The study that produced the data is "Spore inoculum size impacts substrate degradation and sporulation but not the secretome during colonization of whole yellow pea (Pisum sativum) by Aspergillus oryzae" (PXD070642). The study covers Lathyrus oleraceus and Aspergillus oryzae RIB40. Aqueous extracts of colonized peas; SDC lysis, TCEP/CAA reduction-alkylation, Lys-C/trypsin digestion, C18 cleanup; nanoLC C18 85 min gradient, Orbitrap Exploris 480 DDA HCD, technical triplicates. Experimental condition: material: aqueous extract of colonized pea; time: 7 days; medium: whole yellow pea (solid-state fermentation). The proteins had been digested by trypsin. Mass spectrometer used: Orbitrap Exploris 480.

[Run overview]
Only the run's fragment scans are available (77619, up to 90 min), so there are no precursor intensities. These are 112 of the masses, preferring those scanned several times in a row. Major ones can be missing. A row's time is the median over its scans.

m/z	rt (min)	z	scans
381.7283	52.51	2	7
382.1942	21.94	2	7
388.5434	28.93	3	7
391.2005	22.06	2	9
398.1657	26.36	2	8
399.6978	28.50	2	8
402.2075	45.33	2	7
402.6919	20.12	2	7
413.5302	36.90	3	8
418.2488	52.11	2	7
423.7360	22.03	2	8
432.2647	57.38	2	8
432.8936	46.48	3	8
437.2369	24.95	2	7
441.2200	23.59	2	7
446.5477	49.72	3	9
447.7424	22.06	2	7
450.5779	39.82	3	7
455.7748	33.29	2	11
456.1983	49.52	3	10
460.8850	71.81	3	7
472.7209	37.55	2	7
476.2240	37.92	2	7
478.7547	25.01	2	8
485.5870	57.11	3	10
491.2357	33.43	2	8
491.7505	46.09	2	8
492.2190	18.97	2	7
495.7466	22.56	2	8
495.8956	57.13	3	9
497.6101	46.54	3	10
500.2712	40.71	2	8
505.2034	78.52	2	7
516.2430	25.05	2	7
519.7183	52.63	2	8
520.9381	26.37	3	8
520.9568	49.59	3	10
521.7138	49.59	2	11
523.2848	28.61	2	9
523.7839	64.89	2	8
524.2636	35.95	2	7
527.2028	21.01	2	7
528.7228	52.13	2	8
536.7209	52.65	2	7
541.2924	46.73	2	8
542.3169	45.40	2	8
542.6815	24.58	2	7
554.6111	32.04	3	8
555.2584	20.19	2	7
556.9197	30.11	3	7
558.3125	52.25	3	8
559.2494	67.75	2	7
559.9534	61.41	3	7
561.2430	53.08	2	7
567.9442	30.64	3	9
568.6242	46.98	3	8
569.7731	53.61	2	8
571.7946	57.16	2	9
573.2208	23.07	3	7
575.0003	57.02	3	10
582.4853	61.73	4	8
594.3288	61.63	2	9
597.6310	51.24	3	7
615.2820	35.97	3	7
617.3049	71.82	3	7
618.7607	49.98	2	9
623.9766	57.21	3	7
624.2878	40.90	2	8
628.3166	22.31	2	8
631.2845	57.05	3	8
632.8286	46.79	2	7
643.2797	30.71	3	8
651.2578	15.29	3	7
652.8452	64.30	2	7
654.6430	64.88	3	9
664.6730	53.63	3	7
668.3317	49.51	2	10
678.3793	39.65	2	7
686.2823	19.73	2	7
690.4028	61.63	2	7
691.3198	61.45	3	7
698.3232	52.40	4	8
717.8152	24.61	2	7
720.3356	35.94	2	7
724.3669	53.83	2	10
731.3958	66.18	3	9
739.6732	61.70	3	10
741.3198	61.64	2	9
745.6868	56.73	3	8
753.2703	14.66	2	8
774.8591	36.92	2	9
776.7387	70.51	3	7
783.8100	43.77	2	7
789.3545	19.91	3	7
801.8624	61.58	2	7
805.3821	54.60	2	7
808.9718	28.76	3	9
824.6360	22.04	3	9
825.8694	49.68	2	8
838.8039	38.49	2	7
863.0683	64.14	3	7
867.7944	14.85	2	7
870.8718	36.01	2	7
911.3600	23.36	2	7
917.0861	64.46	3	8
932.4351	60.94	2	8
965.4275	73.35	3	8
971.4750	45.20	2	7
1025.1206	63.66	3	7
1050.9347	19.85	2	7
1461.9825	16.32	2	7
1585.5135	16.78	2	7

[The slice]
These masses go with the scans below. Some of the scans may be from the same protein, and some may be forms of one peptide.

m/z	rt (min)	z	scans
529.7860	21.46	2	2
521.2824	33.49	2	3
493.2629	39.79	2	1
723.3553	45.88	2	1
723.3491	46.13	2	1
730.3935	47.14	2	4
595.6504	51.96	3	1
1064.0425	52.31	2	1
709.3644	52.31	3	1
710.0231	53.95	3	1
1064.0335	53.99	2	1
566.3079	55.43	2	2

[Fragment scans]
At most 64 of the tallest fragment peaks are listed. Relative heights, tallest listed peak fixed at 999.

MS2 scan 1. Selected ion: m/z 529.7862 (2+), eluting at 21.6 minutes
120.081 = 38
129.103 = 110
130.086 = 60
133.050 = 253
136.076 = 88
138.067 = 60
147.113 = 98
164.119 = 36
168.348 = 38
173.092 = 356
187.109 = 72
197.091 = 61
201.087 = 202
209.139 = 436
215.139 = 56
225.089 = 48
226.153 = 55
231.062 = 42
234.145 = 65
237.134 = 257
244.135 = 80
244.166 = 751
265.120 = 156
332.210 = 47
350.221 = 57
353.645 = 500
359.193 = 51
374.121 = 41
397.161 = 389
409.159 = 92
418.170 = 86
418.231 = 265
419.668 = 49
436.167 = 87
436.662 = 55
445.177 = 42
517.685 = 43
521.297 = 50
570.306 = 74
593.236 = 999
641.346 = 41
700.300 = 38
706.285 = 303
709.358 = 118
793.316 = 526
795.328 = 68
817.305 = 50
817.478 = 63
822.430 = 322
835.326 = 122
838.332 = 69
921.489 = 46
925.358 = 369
Sequence: HVFDKTSPK (0.65)
Protein: Pentatricopeptide repeat-containing protein (KIW84_071503, A0A9D4VIX9, Pisum sativum), if the peptide is right
Assignments:
120.081 = 38 imm(F)
129.103 = 110 y1-H2O
130.086 = 60 y1-NH3
133.050 = 253 unassigned
136.076 = 88 unassigned
138.067 = 60 unassigned
147.113 = 98 y1
164.119 = 36 unassigned
168.348 = 38 unassigned
173.092 = 356 unassigned
187.109 = 72 unassigned
197.091 = 61 unassigned
201.087 = 202 unassigned
209.139 = 436 a2
215.139 = 56 unassigned
225.089 = 48 unassigned
226.153 = 55 y2-H2O
231.062 = 42 unassigned
234.145 = 65 unassigned
237.134 = 257 b2
244.135 = 80 unassigned
244.166 = 751 y2
265.120 = 156 unassigned
332.210 = 47 unassigned
350.221 = 57 unassigned
353.645 = 500 unassigned
359.193 = 51 unassigned
374.121 = 41 unassigned
397.161 = 389 unassigned
409.159 = 92 unassigned
418.170 = 86 unassigned
418.231 = 265 unassigned
419.668 = 49 unassigned
436.167 = 87 unassigned
436.662 = 55 unassigned
445.177 = 42 unassigned
517.685 = 43 unassigned
521.297 = 50 unassigned
570.306 = 74 unassigned
593.236 = 999 unassigned
641.346 = 41 unassigned
700.300 = 38 unassigned
706.285 = 303 unassigned
709.358 = 118 unassigned
793.316 = 526 unassigned
795.328 = 68 unassigned
817.305 = 50 unassigned
817.478 = 63 unassigned
822.430 = 322 y7
835.326 = 122 unassigned
838.332 = 69 unassigned
921.489 = 46 unassigned
925.358 = 369 unassigned

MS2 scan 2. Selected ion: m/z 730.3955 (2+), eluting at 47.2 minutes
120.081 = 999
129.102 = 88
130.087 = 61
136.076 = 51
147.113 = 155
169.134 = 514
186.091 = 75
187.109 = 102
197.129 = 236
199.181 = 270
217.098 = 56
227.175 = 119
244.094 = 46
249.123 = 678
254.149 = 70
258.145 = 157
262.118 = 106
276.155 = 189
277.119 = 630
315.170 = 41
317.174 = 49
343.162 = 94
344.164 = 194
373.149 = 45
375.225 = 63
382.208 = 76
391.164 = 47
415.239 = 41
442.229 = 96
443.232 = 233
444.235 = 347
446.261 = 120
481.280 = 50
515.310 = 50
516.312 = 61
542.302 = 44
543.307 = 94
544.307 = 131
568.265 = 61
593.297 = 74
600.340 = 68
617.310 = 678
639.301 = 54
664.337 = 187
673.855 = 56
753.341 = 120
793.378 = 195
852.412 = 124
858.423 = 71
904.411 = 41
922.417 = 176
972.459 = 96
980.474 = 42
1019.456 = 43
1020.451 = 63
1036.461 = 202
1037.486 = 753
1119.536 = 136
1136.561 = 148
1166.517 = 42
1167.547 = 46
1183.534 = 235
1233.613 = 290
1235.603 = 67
Sequence: ILPVGQVNAYEEK (0.99)
Protein: Malate dehydrogenase (AO090005000438, Q2USG3)
Assignments:
120.081 = 999 unassigned
129.102 = 88 y1-H2O
130.087 = 61 y1-NH3
136.076 = 51 imm(Y)
147.113 = 155 y1
169.134 = 514 unassigned
186.091 = 75 unassigned
187.109 = 102 unassigned
197.129 = 236 unassigned
199.181 = 270 a2
217.098 = 56 unassigned
227.175 = 119 b2
244.094 = 46 unassigned
249.123 = 678 unassigned
254.149 = 70 internal PVG
258.145 = 157 y2-H2O
262.118 = 106 unassigned
276.155 = 189 y2
277.119 = 630 unassigned
315.170 = 41 unassigned
317.174 = 49 unassigned
343.162 = 94 unassigned
344.164 = 194 unassigned
373.149 = 45 unassigned
375.225 = 63 unassigned
382.208 = 76 internal PVGQ
391.164 = 47 unassigned
415.239 = 41 unassigned
442.229 = 96 unassigned
443.232 = 233 unassigned
444.235 = 347 unassigned
446.261 = 120 unassigned
481.280 = 50 internal PVGQV
515.310 = 50 unassigned
516.312 = 61 unassigned
542.302 = 44 unassigned
543.307 = 94 unassigned
544.307 = 131 unassigned
568.265 = 61 y4
593.297 = 74 unassigned
600.340 = 68 unassigned
617.310 = 678 y11++
639.301 = 54 y5
664.337 = 187 unassigned
673.855 = 56 y12++
753.341 = 120 y6
793.378 = 195 unassigned
852.412 = 124 y7
858.423 = 71 unassigned
904.411 = 41 unassigned
922.417 = 176 unassigned
972.459 = 96 unassigned
980.474 = 42 y8
1019.456 = 43 unassigned
1020.451 = 63 y9-NH3
1036.461 = 202 unassigned
1037.486 = 753 y9
1119.536 = 136 y10-NH3
1136.561 = 148 y10
1166.517 = 42 unassigned
1167.547 = 46 unassigned
1183.534 = 235 unassigned
1233.613 = 290 y11
1235.603 = 67 unassigned
Likely interfering peptide: FEFNEEAM(ox)AVEK (2+, m/z 730.32): b2 277.119, y3 375.225, y4 446.261, y5 593.297, y6 664.337, y7 793.378, y8 922.417, y9 1036.461, y10 1183.534

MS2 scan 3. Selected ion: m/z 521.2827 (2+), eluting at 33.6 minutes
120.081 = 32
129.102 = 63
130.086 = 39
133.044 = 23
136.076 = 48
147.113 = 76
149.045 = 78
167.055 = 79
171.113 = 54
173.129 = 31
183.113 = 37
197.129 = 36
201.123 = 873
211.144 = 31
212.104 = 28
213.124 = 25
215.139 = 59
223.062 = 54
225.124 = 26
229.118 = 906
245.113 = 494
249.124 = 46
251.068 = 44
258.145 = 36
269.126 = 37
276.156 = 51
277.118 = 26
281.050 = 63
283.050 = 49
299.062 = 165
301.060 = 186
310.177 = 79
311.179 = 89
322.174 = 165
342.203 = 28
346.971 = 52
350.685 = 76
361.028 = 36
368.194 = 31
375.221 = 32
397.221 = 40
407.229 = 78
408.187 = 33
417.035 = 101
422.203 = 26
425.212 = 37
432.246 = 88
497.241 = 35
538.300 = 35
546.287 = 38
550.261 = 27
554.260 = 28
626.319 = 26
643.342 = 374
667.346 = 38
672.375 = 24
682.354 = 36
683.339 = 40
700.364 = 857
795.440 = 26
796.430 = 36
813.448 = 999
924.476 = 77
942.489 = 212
Sequence: VELGPNGVEK (0.99)
Protein: Malate dehydrogenase (AO090005000438, Q2USG3)
Assignments:
120.081 = 32 unassigned
129.102 = 63 y1-H2O
130.086 = 39 y1-NH3
133.044 = 23 unassigned
136.076 = 48 unassigned
147.113 = 76 y1
149.045 = 78 unassigned
167.055 = 79 unassigned
171.113 = 54 internal LG
173.129 = 31 unassigned
183.113 = 37 unassigned
197.129 = 36 unassigned
201.123 = 873 a2
211.144 = 31 unassigned
212.104 = 28 internal PN
213.124 = 25 unassigned
215.139 = 59 unassigned
223.062 = 54 unassigned
225.124 = 26 unassigned
229.118 = 906 b2
245.113 = 494 unassigned
249.124 = 46 unassigned
251.068 = 44 unassigned
258.145 = 36 y2-H2O
269.126 = 37 internal GPN
276.156 = 51 y2
277.118 = 26 unassigned
281.050 = 63 unassigned
283.050 = 49 unassigned
299.062 = 165 unassigned
301.060 = 186 unassigned
310.177 = 79 unassigned
311.179 = 89 unassigned
322.174 = 165 y6++
342.203 = 28 b3
346.971 = 52 unassigned
350.685 = 76 y7++
361.028 = 36 unassigned
368.194 = 31 internal PNGV
375.221 = 32 y3
397.221 = 40 unassigned
407.229 = 78 y8++
408.187 = 33 unassigned
417.035 = 101 unassigned
422.203 = 26 unassigned
425.212 = 37 unassigned
432.246 = 88 y4
497.241 = 35 unassigned
538.300 = 35 unassigned
546.287 = 38 y5
550.261 = 27 unassigned
554.260 = 28 unassigned
626.319 = 26 y6-NH3
643.342 = 374 y6
667.346 = 38 b7
672.375 = 24 unassigned
682.354 = 36 y7-H2O
683.339 = 40 y7-NH3
700.364 = 857 y7
795.440 = 26 y8-H2O
796.430 = 36 unassigned
813.448 = 999 y8
924.476 = 77 y9-H2O
942.489 = 212 y9

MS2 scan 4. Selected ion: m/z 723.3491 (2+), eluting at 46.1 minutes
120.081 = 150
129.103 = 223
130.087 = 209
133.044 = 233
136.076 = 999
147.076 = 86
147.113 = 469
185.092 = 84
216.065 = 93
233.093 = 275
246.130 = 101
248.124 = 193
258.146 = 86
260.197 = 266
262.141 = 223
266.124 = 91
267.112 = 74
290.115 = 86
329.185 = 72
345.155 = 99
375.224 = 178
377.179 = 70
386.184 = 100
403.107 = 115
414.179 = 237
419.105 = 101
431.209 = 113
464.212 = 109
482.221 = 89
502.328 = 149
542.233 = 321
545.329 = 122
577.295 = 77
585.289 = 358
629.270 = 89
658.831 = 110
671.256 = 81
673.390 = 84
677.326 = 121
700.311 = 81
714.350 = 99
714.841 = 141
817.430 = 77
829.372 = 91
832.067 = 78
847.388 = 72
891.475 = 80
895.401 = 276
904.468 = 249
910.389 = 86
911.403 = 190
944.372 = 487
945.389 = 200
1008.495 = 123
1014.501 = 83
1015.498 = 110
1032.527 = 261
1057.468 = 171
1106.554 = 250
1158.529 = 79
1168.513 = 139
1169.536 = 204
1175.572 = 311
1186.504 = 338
Sequence: (ac)-SFHQSAEDIEIK (0.99)
Protein: DNA, SC026 (AO090026000175, Q2UFK2)
Assignments:
120.081 = 150 imm(F)
129.103 = 223 y1-H2O
130.087 = 209 y1-NH3
133.044 = 233 unassigned
136.076 = 999 unassigned
147.076 = 86 unassigned
147.113 = 469 y1
185.092 = 84 unassigned
216.065 = 93 unassigned
233.093 = 275 unassigned
246.130 = 101 unassigned
248.124 = 193 unassigned
258.146 = 86 unassigned
260.197 = 266 y2
262.141 = 223 unassigned
266.124 = 91 internal HQ
267.112 = 74 unassigned
290.115 = 86 unassigned
329.185 = 72 unassigned
345.155 = 99 unassigned
375.224 = 178 unassigned
377.179 = 70 unassigned
386.184 = 100 a3
403.107 = 115 unassigned
414.179 = 237 b3
419.105 = 101 unassigned
431.209 = 113 unassigned
464.212 = 109 unassigned
482.221 = 89 unassigned
502.328 = 149 y4
542.233 = 321 b4
545.329 = 122 unassigned
577.295 = 77 unassigned
585.289 = 358 y10++
629.270 = 89 b5
658.831 = 110 y11++
671.256 = 81 unassigned
673.390 = 84 unassigned
677.326 = 121 unassigned
700.311 = 81 b6
714.350 = 99 p-H2O++
714.841 = 141 p-NH3++
817.430 = 77 y7
829.372 = 91 unassigned
832.067 = 78 unassigned
847.388 = 72 unassigned
891.475 = 80 unassigned
895.401 = 276 unassigned
904.468 = 249 y8
910.389 = 86 unassigned
911.403 = 190 unassigned
944.372 = 487 b8
945.389 = 200 unassigned
1008.495 = 123 unassigned
1014.501 = 83 y9-H2O
1015.498 = 110 y9-NH3
1032.527 = 261 y9
1057.468 = 171 b9
1106.554 = 250 unassigned
1158.529 = 79 unassigned
1168.513 = 139 b10-H2O
1169.536 = 204 unassigned
1175.572 = 311 unassigned
1186.504 = 338 b10

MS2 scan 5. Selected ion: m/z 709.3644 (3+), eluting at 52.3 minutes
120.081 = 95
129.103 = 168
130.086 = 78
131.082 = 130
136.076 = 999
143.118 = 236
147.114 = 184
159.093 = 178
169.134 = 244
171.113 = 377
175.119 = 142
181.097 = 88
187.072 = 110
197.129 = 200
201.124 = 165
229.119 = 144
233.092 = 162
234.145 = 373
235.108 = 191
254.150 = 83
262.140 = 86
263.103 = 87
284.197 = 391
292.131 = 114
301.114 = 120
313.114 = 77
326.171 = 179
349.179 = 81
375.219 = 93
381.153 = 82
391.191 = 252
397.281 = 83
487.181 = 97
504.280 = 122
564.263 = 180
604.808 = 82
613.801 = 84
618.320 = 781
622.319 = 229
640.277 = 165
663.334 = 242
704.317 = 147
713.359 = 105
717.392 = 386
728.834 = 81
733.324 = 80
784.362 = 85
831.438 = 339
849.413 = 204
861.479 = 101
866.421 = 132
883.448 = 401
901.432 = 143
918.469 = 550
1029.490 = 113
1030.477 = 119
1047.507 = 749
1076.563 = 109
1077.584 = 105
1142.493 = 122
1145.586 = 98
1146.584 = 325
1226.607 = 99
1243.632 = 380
Sequence: AVLLNGEGEPVESNVNLSER (0.99)
Protein: DNA, SC026 (AO090026000175, Q2UFK2)
Assignments:
120.081 = 95 unassigned
129.103 = 168 unassigned
130.086 = 78 unassigned
131.082 = 130 unassigned
136.076 = 999 unassigned
143.118 = 236 a2
147.114 = 184 unassigned
159.093 = 178 unassigned
169.134 = 244 internal PV-CO
171.113 = 377 b2
175.119 = 142 y1
181.097 = 88 unassigned
187.072 = 110 internal GE
197.129 = 200 internal PV
201.124 = 165 internal LS
229.119 = 144 internal VE
233.092 = 162 unassigned
234.145 = 373 unassigned
235.108 = 191 unassigned
254.150 = 83 unassigned
262.140 = 86 unassigned
263.103 = 87 unassigned
284.197 = 391 b3
292.131 = 114 unassigned
301.114 = 120 internal NGE
313.114 = 77 unassigned
326.171 = 179 internal EPV
349.179 = 81 unassigned
375.219 = 93 unassigned
381.153 = 82 unassigned
391.191 = 252 y3
397.281 = 83 b4
487.181 = 97 unassigned
504.280 = 122 y4
564.263 = 180 unassigned
604.808 = 82 unassigned
613.801 = 84 y11-NH3++
618.320 = 781 y5
622.319 = 229 y11++
640.277 = 165 unassigned
663.334 = 242 unassigned
704.317 = 147 unassigned
713.359 = 105 unassigned
717.392 = 386 y6
728.834 = 81 unassigned
733.324 = 80 unassigned
784.362 = 85 unassigned
831.438 = 339 y7
849.413 = 204 unassigned
861.479 = 101 unassigned
866.421 = 132 b9-NH3
883.448 = 401 b9
901.432 = 143 y8-NH3
918.469 = 550 y8
1029.490 = 113 y9-H2O
1030.477 = 119 y9-NH3
1047.507 = 749 y9
1076.563 = 109 unassigned
1077.584 = 105 unassigned
1142.493 = 122 unassigned
1145.586 = 98 unassigned
1146.584 = 325 y10
1226.607 = 99 y11-NH3
1243.632 = 380 y11

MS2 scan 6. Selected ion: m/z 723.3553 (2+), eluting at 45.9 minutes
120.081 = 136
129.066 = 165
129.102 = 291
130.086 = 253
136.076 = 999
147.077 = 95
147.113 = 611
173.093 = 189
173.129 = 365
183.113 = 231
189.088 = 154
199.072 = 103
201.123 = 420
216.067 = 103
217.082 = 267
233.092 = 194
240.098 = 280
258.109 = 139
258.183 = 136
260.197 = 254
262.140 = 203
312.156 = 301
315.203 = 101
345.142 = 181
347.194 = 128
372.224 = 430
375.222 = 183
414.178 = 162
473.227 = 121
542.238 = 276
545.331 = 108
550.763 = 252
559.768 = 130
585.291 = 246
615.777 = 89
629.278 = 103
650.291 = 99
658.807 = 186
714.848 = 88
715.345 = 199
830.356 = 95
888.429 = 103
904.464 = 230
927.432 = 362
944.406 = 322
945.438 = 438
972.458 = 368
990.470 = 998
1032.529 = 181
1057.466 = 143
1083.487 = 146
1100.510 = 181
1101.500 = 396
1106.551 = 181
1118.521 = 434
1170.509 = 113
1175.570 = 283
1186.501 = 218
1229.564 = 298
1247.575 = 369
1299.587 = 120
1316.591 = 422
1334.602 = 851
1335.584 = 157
The same precursor as scan 4 and at about the same time. The peaks in common include scan 4's b5, b9, b10, y1, y2, y8, y9 and y10++.
Sequence: (ac)-SFHQSAEDIEIK (0.90)
Protein: DNA, SC026 (AO090026000175, Q2UFK2)
Assignments:
120.081 = 136 imm(F)
129.066 = 165 unassigned
129.102 = 291 y1-H2O
130.086 = 253 y1-NH3
136.076 = 999 unassigned
147.077 = 95 unassigned
147.113 = 611 y1
173.093 = 189 unassigned
173.129 = 365 unassigned
183.113 = 231 unassigned
189.088 = 154 unassigned
199.072 = 103 unassigned
201.123 = 420 unassigned
216.067 = 103 unassigned
217.082 = 267 unassigned
233.092 = 194 unassigned
240.098 = 280 unassigned
258.109 = 139 unassigned
258.183 = 136 unassigned
260.197 = 254 y2
262.140 = 203 unassigned
312.156 = 301 unassigned
315.203 = 101 unassigned
345.142 = 181 unassigned
347.194 = 128 unassigned
372.224 = 430 unassigned
375.222 = 183 unassigned
414.178 = 162 b3
473.227 = 121 unassigned
542.238 = 276 b4
545.331 = 108 unassigned
550.763 = 252 unassigned
559.768 = 130 unassigned
585.291 = 246 y10++
615.777 = 89 unassigned
629.278 = 103 b5
650.291 = 99 b11++
658.807 = 186 unassigned
714.848 = 88 p-NH3++
715.345 = 199 unassigned
830.356 = 95 unassigned
888.429 = 103 unassigned
904.464 = 230 y8
927.432 = 362 unassigned
944.406 = 322 unassigned
945.438 = 438 unassigned
972.458 = 368 unassigned
990.470 = 998 unassigned
1032.529 = 181 y9
1057.466 = 143 b9
1083.487 = 146 unassigned
1100.510 = 181 unassigned
1101.500 = 396 unassigned
1106.551 = 181 unassigned
1118.521 = 434 unassigned
1170.509 = 113 unassigned
1175.570 = 283 unassigned
1186.501 = 218 b10
1229.564 = 298 unassigned
1247.575 = 369 unassigned
1299.587 = 120 b11
1316.591 = 422 unassigned
1334.602 = 851 unassigned
1335.584 = 157 unassigned

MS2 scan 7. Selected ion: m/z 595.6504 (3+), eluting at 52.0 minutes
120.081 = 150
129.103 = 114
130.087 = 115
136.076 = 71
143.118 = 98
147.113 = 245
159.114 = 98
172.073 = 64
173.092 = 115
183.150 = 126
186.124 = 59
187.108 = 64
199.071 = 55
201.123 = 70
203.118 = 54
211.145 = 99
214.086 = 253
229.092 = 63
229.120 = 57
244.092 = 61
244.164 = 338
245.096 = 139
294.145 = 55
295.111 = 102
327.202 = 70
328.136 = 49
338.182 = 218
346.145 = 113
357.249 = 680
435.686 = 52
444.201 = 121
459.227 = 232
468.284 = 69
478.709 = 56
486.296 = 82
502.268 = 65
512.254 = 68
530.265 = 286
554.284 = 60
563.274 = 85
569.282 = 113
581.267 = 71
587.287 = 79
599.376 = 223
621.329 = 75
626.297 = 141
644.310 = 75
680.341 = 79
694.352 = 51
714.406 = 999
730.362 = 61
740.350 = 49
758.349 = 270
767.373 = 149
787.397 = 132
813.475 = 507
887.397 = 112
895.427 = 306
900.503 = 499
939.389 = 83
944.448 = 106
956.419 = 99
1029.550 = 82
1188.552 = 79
Sequence: none found

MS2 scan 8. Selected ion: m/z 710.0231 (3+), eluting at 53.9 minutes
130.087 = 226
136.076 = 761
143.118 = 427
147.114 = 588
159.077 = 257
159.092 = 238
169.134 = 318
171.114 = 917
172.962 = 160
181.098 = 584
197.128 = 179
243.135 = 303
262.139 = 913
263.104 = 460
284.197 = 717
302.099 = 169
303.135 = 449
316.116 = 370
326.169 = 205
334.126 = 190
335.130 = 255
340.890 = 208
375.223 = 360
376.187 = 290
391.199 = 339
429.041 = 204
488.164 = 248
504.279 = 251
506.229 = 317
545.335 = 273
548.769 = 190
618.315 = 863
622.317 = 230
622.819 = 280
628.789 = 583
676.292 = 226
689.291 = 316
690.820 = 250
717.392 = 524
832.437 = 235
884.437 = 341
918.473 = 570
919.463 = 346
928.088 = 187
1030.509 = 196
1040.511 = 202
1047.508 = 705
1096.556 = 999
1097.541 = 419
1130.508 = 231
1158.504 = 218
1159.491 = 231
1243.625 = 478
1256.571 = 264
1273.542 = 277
Sequence: AVLLN(deam)GEGEPVESNVNLSER with an M+1 precursor (0.90)
Protein: DNA, SC026 (AO090026000175, Q2UFK2)
Assignments:
130.087 = 226 unassigned
136.076 = 761 unassigned
143.118 = 427 a2
147.114 = 588 unassigned
159.077 = 257 unassigned
159.092 = 238 unassigned
169.134 = 318 unassigned
171.114 = 917 b2
172.962 = 160 unassigned
181.098 = 584 unassigned
197.128 = 179 unassigned
243.135 = 303 unassigned
262.139 = 913 unassigned
263.104 = 460 unassigned
284.197 = 717 b3
302.099 = 169 internal N(deam)GE
303.135 = 449 unassigned
316.116 = 370 internal EGE
326.169 = 205 internal EPV
334.126 = 190 unassigned
335.130 = 255 unassigned
340.890 = 208 unassigned
375.223 = 360 unassigned
376.187 = 290 unassigned
391.199 = 339 y3
429.041 = 204 unassigned
488.164 = 248 unassigned
504.279 = 251 y4
506.229 = 317 unassigned
545.335 = 273 unassigned
548.769 = 190 unassigned
618.315 = 863 y5
622.317 = 230 y11++
622.819 = 280 y11++ iso1
628.789 = 583 unassigned
676.292 = 226 unassigned
689.291 = 316 unassigned
690.820 = 250 unassigned
717.392 = 524 y6
832.437 = 235 unassigned
884.437 = 341 b9
918.473 = 570 y8
919.463 = 346 unassigned
928.088 = 187 unassigned
1030.509 = 196 unassigned
1040.511 = 202 unassigned
1047.508 = 705 y9
1096.556 = 999 unassigned
1097.541 = 419 unassigned
1130.508 = 231 unassigned
1158.504 = 218 unassigned
1159.491 = 231 unassigned
1243.625 = 478 y11
1256.571 = 264 unassigned
1273.542 = 277 unassigned

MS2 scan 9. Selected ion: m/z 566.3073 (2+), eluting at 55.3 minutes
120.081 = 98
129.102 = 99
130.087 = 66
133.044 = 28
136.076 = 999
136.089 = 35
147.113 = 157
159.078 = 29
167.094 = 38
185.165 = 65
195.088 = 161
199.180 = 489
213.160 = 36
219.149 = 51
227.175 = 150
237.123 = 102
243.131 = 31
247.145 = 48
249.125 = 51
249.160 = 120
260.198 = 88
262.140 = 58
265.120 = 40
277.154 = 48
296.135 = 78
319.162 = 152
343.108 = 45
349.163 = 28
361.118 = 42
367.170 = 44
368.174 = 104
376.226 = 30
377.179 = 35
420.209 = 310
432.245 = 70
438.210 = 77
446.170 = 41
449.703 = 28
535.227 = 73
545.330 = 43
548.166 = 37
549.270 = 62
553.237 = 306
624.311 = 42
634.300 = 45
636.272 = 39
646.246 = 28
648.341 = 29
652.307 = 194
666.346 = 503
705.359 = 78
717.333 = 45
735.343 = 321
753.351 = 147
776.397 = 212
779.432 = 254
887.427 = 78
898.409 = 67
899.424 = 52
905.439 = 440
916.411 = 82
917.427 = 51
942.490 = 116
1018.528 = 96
Sequence: LLEAC(cam)LGDLK (0.99)
Protein: Malate dehydrogenase (AO090005000438, Q2USG3)
Assignments:
120.081 = 98 unassigned
129.102 = 99 y1-H2O
130.087 = 66 y1-NH3
133.044 = 28 imm(C(cam))
136.076 = 999 unassigned
136.089 = 35 unassigned
147.113 = 157 y1
159.078 = 29 unassigned
167.094 = 38 unassigned
185.165 = 65 unassigned
195.088 = 161 unassigned
199.180 = 489 a2
213.160 = 36 unassigned
219.149 = 51 unassigned
227.175 = 150 b2
237.123 = 102 unassigned
243.131 = 31 unassigned
247.145 = 48 unassigned
249.125 = 51 unassigned
249.160 = 120 unassigned
260.198 = 88 y2
262.140 = 58 unassigned
265.120 = 40 unassigned
277.154 = 48 unassigned
296.135 = 78 unassigned
319.162 = 152 unassigned
343.108 = 45 internal EAC(cam)-H2O
349.163 = 28 unassigned
361.118 = 42 internal EAC(cam)
367.170 = 44 unassigned
368.174 = 104 unassigned
376.226 = 30 unassigned
377.179 = 35 unassigned
420.209 = 310 unassigned
432.245 = 70 y4
438.210 = 77 unassigned
446.170 = 41 internal C(cam)LGD
449.703 = 28 unassigned
535.227 = 73 unassigned
545.330 = 43 y5
548.166 = 37 unassigned
549.270 = 62 unassigned
553.237 = 306 unassigned
624.311 = 42 unassigned
634.300 = 45 unassigned
636.272 = 39 unassigned
646.246 = 28 unassigned
648.341 = 29 unassigned
652.307 = 194 unassigned
666.346 = 503 unassigned
705.359 = 78 y6
717.333 = 45 unassigned
735.343 = 321 unassigned
753.351 = 147 unassigned
776.397 = 212 y7
779.432 = 254 unassigned
887.427 = 78 y8-H2O
898.409 = 67 unassigned
899.424 = 52 unassigned
905.439 = 440 y8
916.411 = 82 unassigned
917.427 = 51 unassigned
942.490 = 116 unassigned
1018.528 = 96 y9
Likely interfering peptide: GHTAADVTYIVFTGDK (3+, m/z 565.62): b2 195.088, y2 262.140, b3 296.135, y3 319.162, b4 367.170, y4 420.209, b5 438.210, b6 553.237, b7 652.307, y6 666.346, b8 753.351, y7 779.432, b9 916.411, y8 942.490

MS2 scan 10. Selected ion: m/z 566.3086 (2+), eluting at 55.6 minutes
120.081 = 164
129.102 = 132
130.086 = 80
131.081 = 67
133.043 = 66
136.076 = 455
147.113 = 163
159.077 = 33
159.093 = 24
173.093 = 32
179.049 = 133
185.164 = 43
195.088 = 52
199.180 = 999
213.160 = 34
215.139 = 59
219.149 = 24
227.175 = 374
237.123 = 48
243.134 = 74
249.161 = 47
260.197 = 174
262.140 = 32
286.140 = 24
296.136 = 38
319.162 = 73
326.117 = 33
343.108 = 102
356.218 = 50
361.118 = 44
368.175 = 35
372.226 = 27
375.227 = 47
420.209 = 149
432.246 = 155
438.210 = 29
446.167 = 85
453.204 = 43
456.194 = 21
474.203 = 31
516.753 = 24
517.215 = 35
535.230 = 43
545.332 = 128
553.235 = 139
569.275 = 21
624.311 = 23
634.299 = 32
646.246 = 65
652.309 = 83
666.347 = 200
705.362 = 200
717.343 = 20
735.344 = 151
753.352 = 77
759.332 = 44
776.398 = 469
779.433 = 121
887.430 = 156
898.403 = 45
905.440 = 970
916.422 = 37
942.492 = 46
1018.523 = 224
Same precursor as scan 9 and at about the same time. Shared peaks include scan 9's y1, y2, y4, y5, y6, y7, y8 and y9.
Sequence: LLEAC(cam)LGDLK (0.99)
Protein: Malate dehydrogenase (AO090005000438, Q2USG3)
Assignments:
120.081 = 164 unassigned
129.102 = 132 y1-H2O
130.086 = 80 y1-NH3
131.081 = 67 unassigned
133.043 = 66 imm(C(cam))
136.076 = 455 unassigned
147.113 = 163 y1
159.077 = 33 unassigned
159.093 = 24 unassigned
173.093 = 32 unassigned
179.049 = 133 unassigned
185.164 = 43 unassigned
195.088 = 52 unassigned
199.180 = 999 a2
213.160 = 34 unassigned
215.139 = 59 internal LE-CO
219.149 = 24 unassigned
227.175 = 374 b2
237.123 = 48 unassigned
243.134 = 74 internal LE
249.161 = 47 unassigned
260.197 = 174 y2
262.140 = 32 unassigned
286.140 = 24 internal LGD
296.136 = 38 unassigned
319.162 = 73 unassigned
326.117 = 33 unassigned
343.108 = 102 internal EAC(cam)-H2O
356.218 = 50 b3
361.118 = 44 internal EAC(cam)
368.175 = 35 unassigned
372.226 = 27 unassigned
375.227 = 47 y3
420.209 = 149 unassigned
432.246 = 155 y4
438.210 = 29 unassigned
446.167 = 85 internal C(cam)LGD
453.204 = 43 unassigned
456.194 = 21 unassigned
474.203 = 31 internal LEAC(cam)
516.753 = 24 unassigned
517.215 = 35 unassigned
535.230 = 43 unassigned
545.332 = 128 y5
553.235 = 139 unassigned
569.275 = 21 b5-H2O
624.311 = 23 unassigned
634.299 = 32 unassigned
646.246 = 65 unassigned
652.309 = 83 unassigned
666.347 = 200 unassigned
705.362 = 200 y6
717.343 = 20 unassigned
735.344 = 151 unassigned
753.352 = 77 unassigned
759.332 = 44 unassigned
776.398 = 469 y7
779.433 = 121 unassigned
887.430 = 156 y8-H2O
898.403 = 45 unassigned
905.440 = 970 y8
916.422 = 37 unassigned
942.492 = 46 unassigned
1018.523 = 224 y9
Likely interfering peptide: GHTAADVTYIVFTGDK (3+, m/z 565.62): b2 195.088, y2 262.140, b3 296.136, y3 319.162, y4 420.209, b5 438.210, b6 553.235, b7 652.309, y6 666.347, b8 753.352, y7 779.433, b9 916.422, y8 942.492

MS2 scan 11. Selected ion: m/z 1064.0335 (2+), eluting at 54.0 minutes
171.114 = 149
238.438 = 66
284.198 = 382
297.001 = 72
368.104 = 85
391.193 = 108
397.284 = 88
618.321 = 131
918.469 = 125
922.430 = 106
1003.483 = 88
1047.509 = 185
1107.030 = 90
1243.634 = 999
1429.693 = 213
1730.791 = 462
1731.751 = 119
Compared with scan 5, the neutral mass is about 0.98 Da heavier. The peaks in common include that scan's b2, b3, b4, y3, y5, y8, y9 and y11.
Sequence: AVLLN(deam)GEGEPVESNVNLSER (0.90)
Protein: DNA, SC026 (AO090026000175, Q2UFK2)
Assignments:
171.114 = 149 b2
238.438 = 66 unassigned
284.198 = 382 b3
297.001 = 72 unassigned
368.104 = 85 unassigned
391.193 = 108 y3
397.284 = 88 b4
618.321 = 131 y5
918.469 = 125 y8
922.430 = 106 y17++
1003.483 = 88 unassigned
1047.509 = 185 y9
1107.030 = 90 unassigned
1243.634 = 999 y11
1429.693 = 213 y13
1730.791 = 462 y16
1731.751 = 119 unassigned

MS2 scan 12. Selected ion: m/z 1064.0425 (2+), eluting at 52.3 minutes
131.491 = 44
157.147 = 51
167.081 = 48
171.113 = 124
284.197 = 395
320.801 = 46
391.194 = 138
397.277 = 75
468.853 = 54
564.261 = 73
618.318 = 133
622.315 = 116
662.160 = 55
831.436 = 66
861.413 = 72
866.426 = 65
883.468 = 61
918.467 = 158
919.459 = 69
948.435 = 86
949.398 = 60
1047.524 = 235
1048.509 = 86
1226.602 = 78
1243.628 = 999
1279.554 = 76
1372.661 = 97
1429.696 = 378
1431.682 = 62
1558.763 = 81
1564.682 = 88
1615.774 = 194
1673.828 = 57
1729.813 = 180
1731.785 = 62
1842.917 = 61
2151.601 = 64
Sequence: AVLLNGEGEPVESNVNLSER with an M+1 precursor (0.99)
Protein: DNA, SC026 (AO090026000175, Q2UFK2)
Assignments:
131.491 = 44 unassigned
157.147 = 51 unassigned
167.081 = 48 unassigned
171.113 = 124 b2
284.197 = 395 b3
320.801 = 46 unassigned
391.194 = 138 y3
397.277 = 75 b4
468.853 = 54 unassigned
564.261 = 73 unassigned
618.318 = 133 y5
622.315 = 116 y11++
662.160 = 55 unassigned
831.436 = 66 y7
861.413 = 72 unassigned
866.426 = 65 b9-NH3
883.468 = 61 b9
918.467 = 158 y8
919.459 = 69 unassigned
948.435 = 86 unassigned
949.398 = 60 unassigned
1047.524 = 235 y9
1048.509 = 86 unassigned
1226.602 = 78 y11-NH3
1243.628 = 999 y11
1279.554 = 76 unassigned
1372.661 = 97 y12
1429.696 = 378 y13
1431.682 = 62 unassigned
1558.763 = 81 y14
1564.682 = 88 unassigned
1615.774 = 194 y15
1673.828 = 57 unassigned
1729.813 = 180 y16
1731.785 = 62 unassigned
1842.917 = 61 y17
2151.601 = 64 unassigned

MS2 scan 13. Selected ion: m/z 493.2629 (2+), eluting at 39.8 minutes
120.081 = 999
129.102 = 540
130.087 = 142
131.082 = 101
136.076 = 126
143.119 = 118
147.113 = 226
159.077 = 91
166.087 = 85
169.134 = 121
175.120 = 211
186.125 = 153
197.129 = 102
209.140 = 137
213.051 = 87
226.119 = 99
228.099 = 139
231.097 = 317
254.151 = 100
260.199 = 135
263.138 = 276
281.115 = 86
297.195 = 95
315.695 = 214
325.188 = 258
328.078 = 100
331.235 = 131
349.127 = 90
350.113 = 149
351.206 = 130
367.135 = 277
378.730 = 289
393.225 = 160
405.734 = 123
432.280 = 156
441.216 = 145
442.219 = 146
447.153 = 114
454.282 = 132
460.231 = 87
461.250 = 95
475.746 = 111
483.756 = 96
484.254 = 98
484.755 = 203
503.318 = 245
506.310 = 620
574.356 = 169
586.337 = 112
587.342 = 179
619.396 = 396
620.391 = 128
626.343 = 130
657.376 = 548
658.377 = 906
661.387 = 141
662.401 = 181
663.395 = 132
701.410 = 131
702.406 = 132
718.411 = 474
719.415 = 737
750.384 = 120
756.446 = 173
Sequence: DNHILFAR (0.85)
Protein: DNA, SC026 (AO090026000175, Q2UFK2)
Assignments:
120.081 = 999 imm(F)
129.102 = 540 unassigned
130.087 = 142 unassigned
131.082 = 101 unassigned
136.076 = 126 unassigned
143.119 = 118 unassigned
147.113 = 226 unassigned
159.077 = 91 unassigned
166.087 = 85 unassigned
169.134 = 121 unassigned
175.120 = 211 y1
186.125 = 153 unassigned
197.129 = 102 unassigned
209.140 = 137 unassigned
213.051 = 87 b2-NH3
226.119 = 99 unassigned
228.099 = 139 unassigned
231.097 = 317 unassigned
254.151 = 100 unassigned
260.199 = 135 unassigned
263.138 = 276 unassigned
281.115 = 86 unassigned
297.195 = 95 unassigned
315.695 = 214 unassigned
325.188 = 258 unassigned
328.078 = 100 unassigned
331.235 = 131 unassigned
349.127 = 90 b3-H2O
350.113 = 149 b3-NH3
351.206 = 130 unassigned
367.135 = 277 b3
378.730 = 289 y6++
393.225 = 160 y3
405.734 = 123 unassigned
432.280 = 156 unassigned
441.216 = 145 unassigned
442.219 = 146 unassigned
447.153 = 114 unassigned
454.282 = 132 unassigned
460.231 = 87 unassigned
461.250 = 95 unassigned
475.746 = 111 unassigned
483.756 = 96 unassigned
484.254 = 98 p-H2O++
484.755 = 203 p-NH3++
503.318 = 245 unassigned
506.310 = 620 y4
574.356 = 169 unassigned
586.337 = 112 unassigned
587.342 = 179 unassigned
619.396 = 396 y5
620.391 = 128 unassigned
626.343 = 130 unassigned
657.376 = 548 unassigned
658.377 = 906 unassigned
661.387 = 141 unassigned
662.401 = 181 unassigned
663.395 = 132 unassigned
701.410 = 131 unassigned
702.406 = 132 unassigned
718.411 = 474 unassigned
719.415 = 737 unassigned
750.384 = 120 unassigned
756.446 = 173 y6
Likely interfering peptide: FGKPVGAVGSAATALK (3+, m/z 491.95): y1 147.113, y2 260.199, y3 331.235, y4 432.280, y5 503.318, y6 574.356, b6 586.337, b7 657.376, y7 661.387, y8 718.411

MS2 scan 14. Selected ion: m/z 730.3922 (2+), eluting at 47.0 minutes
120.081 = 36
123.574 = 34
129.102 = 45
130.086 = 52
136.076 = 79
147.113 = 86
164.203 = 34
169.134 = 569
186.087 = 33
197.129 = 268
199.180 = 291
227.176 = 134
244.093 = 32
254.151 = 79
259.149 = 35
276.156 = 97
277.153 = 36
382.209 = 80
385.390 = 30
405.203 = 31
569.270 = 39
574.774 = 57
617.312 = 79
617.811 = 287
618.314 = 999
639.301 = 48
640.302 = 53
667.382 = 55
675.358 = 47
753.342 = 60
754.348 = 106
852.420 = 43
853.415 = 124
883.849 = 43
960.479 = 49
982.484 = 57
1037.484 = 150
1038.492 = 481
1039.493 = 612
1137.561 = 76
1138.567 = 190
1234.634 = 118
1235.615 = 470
Same precursor as scan 2 and at about the same time. The peaks in common include that scan's b2, y1, y2, y5, y6, y7, y9 and y11++.
Sequence: ILPVGQVNAYEEK (0.99)
Protein: Malate dehydrogenase (AO090005000438, Q2USG3)
Assignments:
120.081 = 36 unassigned
123.574 = 34 unassigned
129.102 = 45 y1-H2O
130.086 = 52 y1-NH3
136.076 = 79 imm(Y)
147.113 = 86 y1
164.203 = 34 unassigned
169.134 = 569 unassigned
186.087 = 33 unassigned
197.129 = 268 unassigned
199.180 = 291 a2
227.176 = 134 b2
244.093 = 32 unassigned
254.151 = 79 unassigned
259.149 = 35 unassigned
276.156 = 97 y2
277.153 = 36 unassigned
382.209 = 80 unassigned
385.390 = 30 unassigned
405.203 = 31 y3
569.270 = 39 unassigned
574.774 = 57 unassigned
617.312 = 79 y11++
617.811 = 287 unassigned
618.314 = 999 unassigned
639.301 = 48 y5
640.302 = 53 unassigned
667.382 = 55 unassigned
675.358 = 47 unassigned
753.342 = 60 y6
754.348 = 106 unassigned
852.420 = 43 y7
853.415 = 124 unassigned
883.849 = 43 unassigned
960.479 = 49 unassigned
982.484 = 57 unassigned
1037.484 = 150 y9
1038.492 = 481 unassigned
1039.493 = 612 unassigned
1137.561 = 76 unassigned
1138.567 = 190 unassigned
1234.634 = 118 unassigned
1235.615 = 470 unassigned

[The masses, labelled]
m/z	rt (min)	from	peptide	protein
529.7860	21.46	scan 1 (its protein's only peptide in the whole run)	HVFDKTSPK (uncertain)	Pentatricopeptide repeat-containing protein (A0A9D4VIX9), if the peptide is right (rests on one peptide)
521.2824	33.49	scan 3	VELGPNGVEK	Malate dehydrogenase (Q2USG3)
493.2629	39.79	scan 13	DNHILFAR	DNA, SC026 (Q2UFK2)
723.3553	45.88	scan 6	(ac)-SFHQSAEDIEIK	DNA, SC026 (Q2UFK2)
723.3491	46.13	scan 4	(ac)-SFHQSAEDIEIK	DNA, SC026 (Q2UFK2)
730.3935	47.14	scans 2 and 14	ILPVGQVNAYEEK	Malate dehydrogenase (Q2USG3)
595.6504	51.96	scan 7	unknown	-
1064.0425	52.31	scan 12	AVLLNGEGEPVESNVNLSER with an M+1 precursor	DNA, SC026 (Q2UFK2)
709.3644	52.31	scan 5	AVLLNGEGEPVESNVNLSER	DNA, SC026 (Q2UFK2)
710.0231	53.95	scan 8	AVLLN(deam)GEGEPVESNVNLSER with an M+1 precursor	DNA, SC026 (Q2UFK2)
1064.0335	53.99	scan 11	AVLLN(deam)GEGEPVESNVNLSER	DNA, SC026 (Q2UFK2)
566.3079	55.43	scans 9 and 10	LLEAC(cam)LGDLK	Malate dehydrogenase (Q2USG3)

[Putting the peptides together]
- Scans 2, 3, 9, 10 and 14: 3 peptides of Malate dehydrogenase (AO090005000438, Q2USG3). These scans cover residues 294-326 of its 340 residues.
- Scans 4, 5, 6, 8, 11, 12 and 13: 3 peptides of DNA, SC026 (AO090026000175, Q2UFK2). These scans cover residues 2-21 and 76-95 of its 106 residues.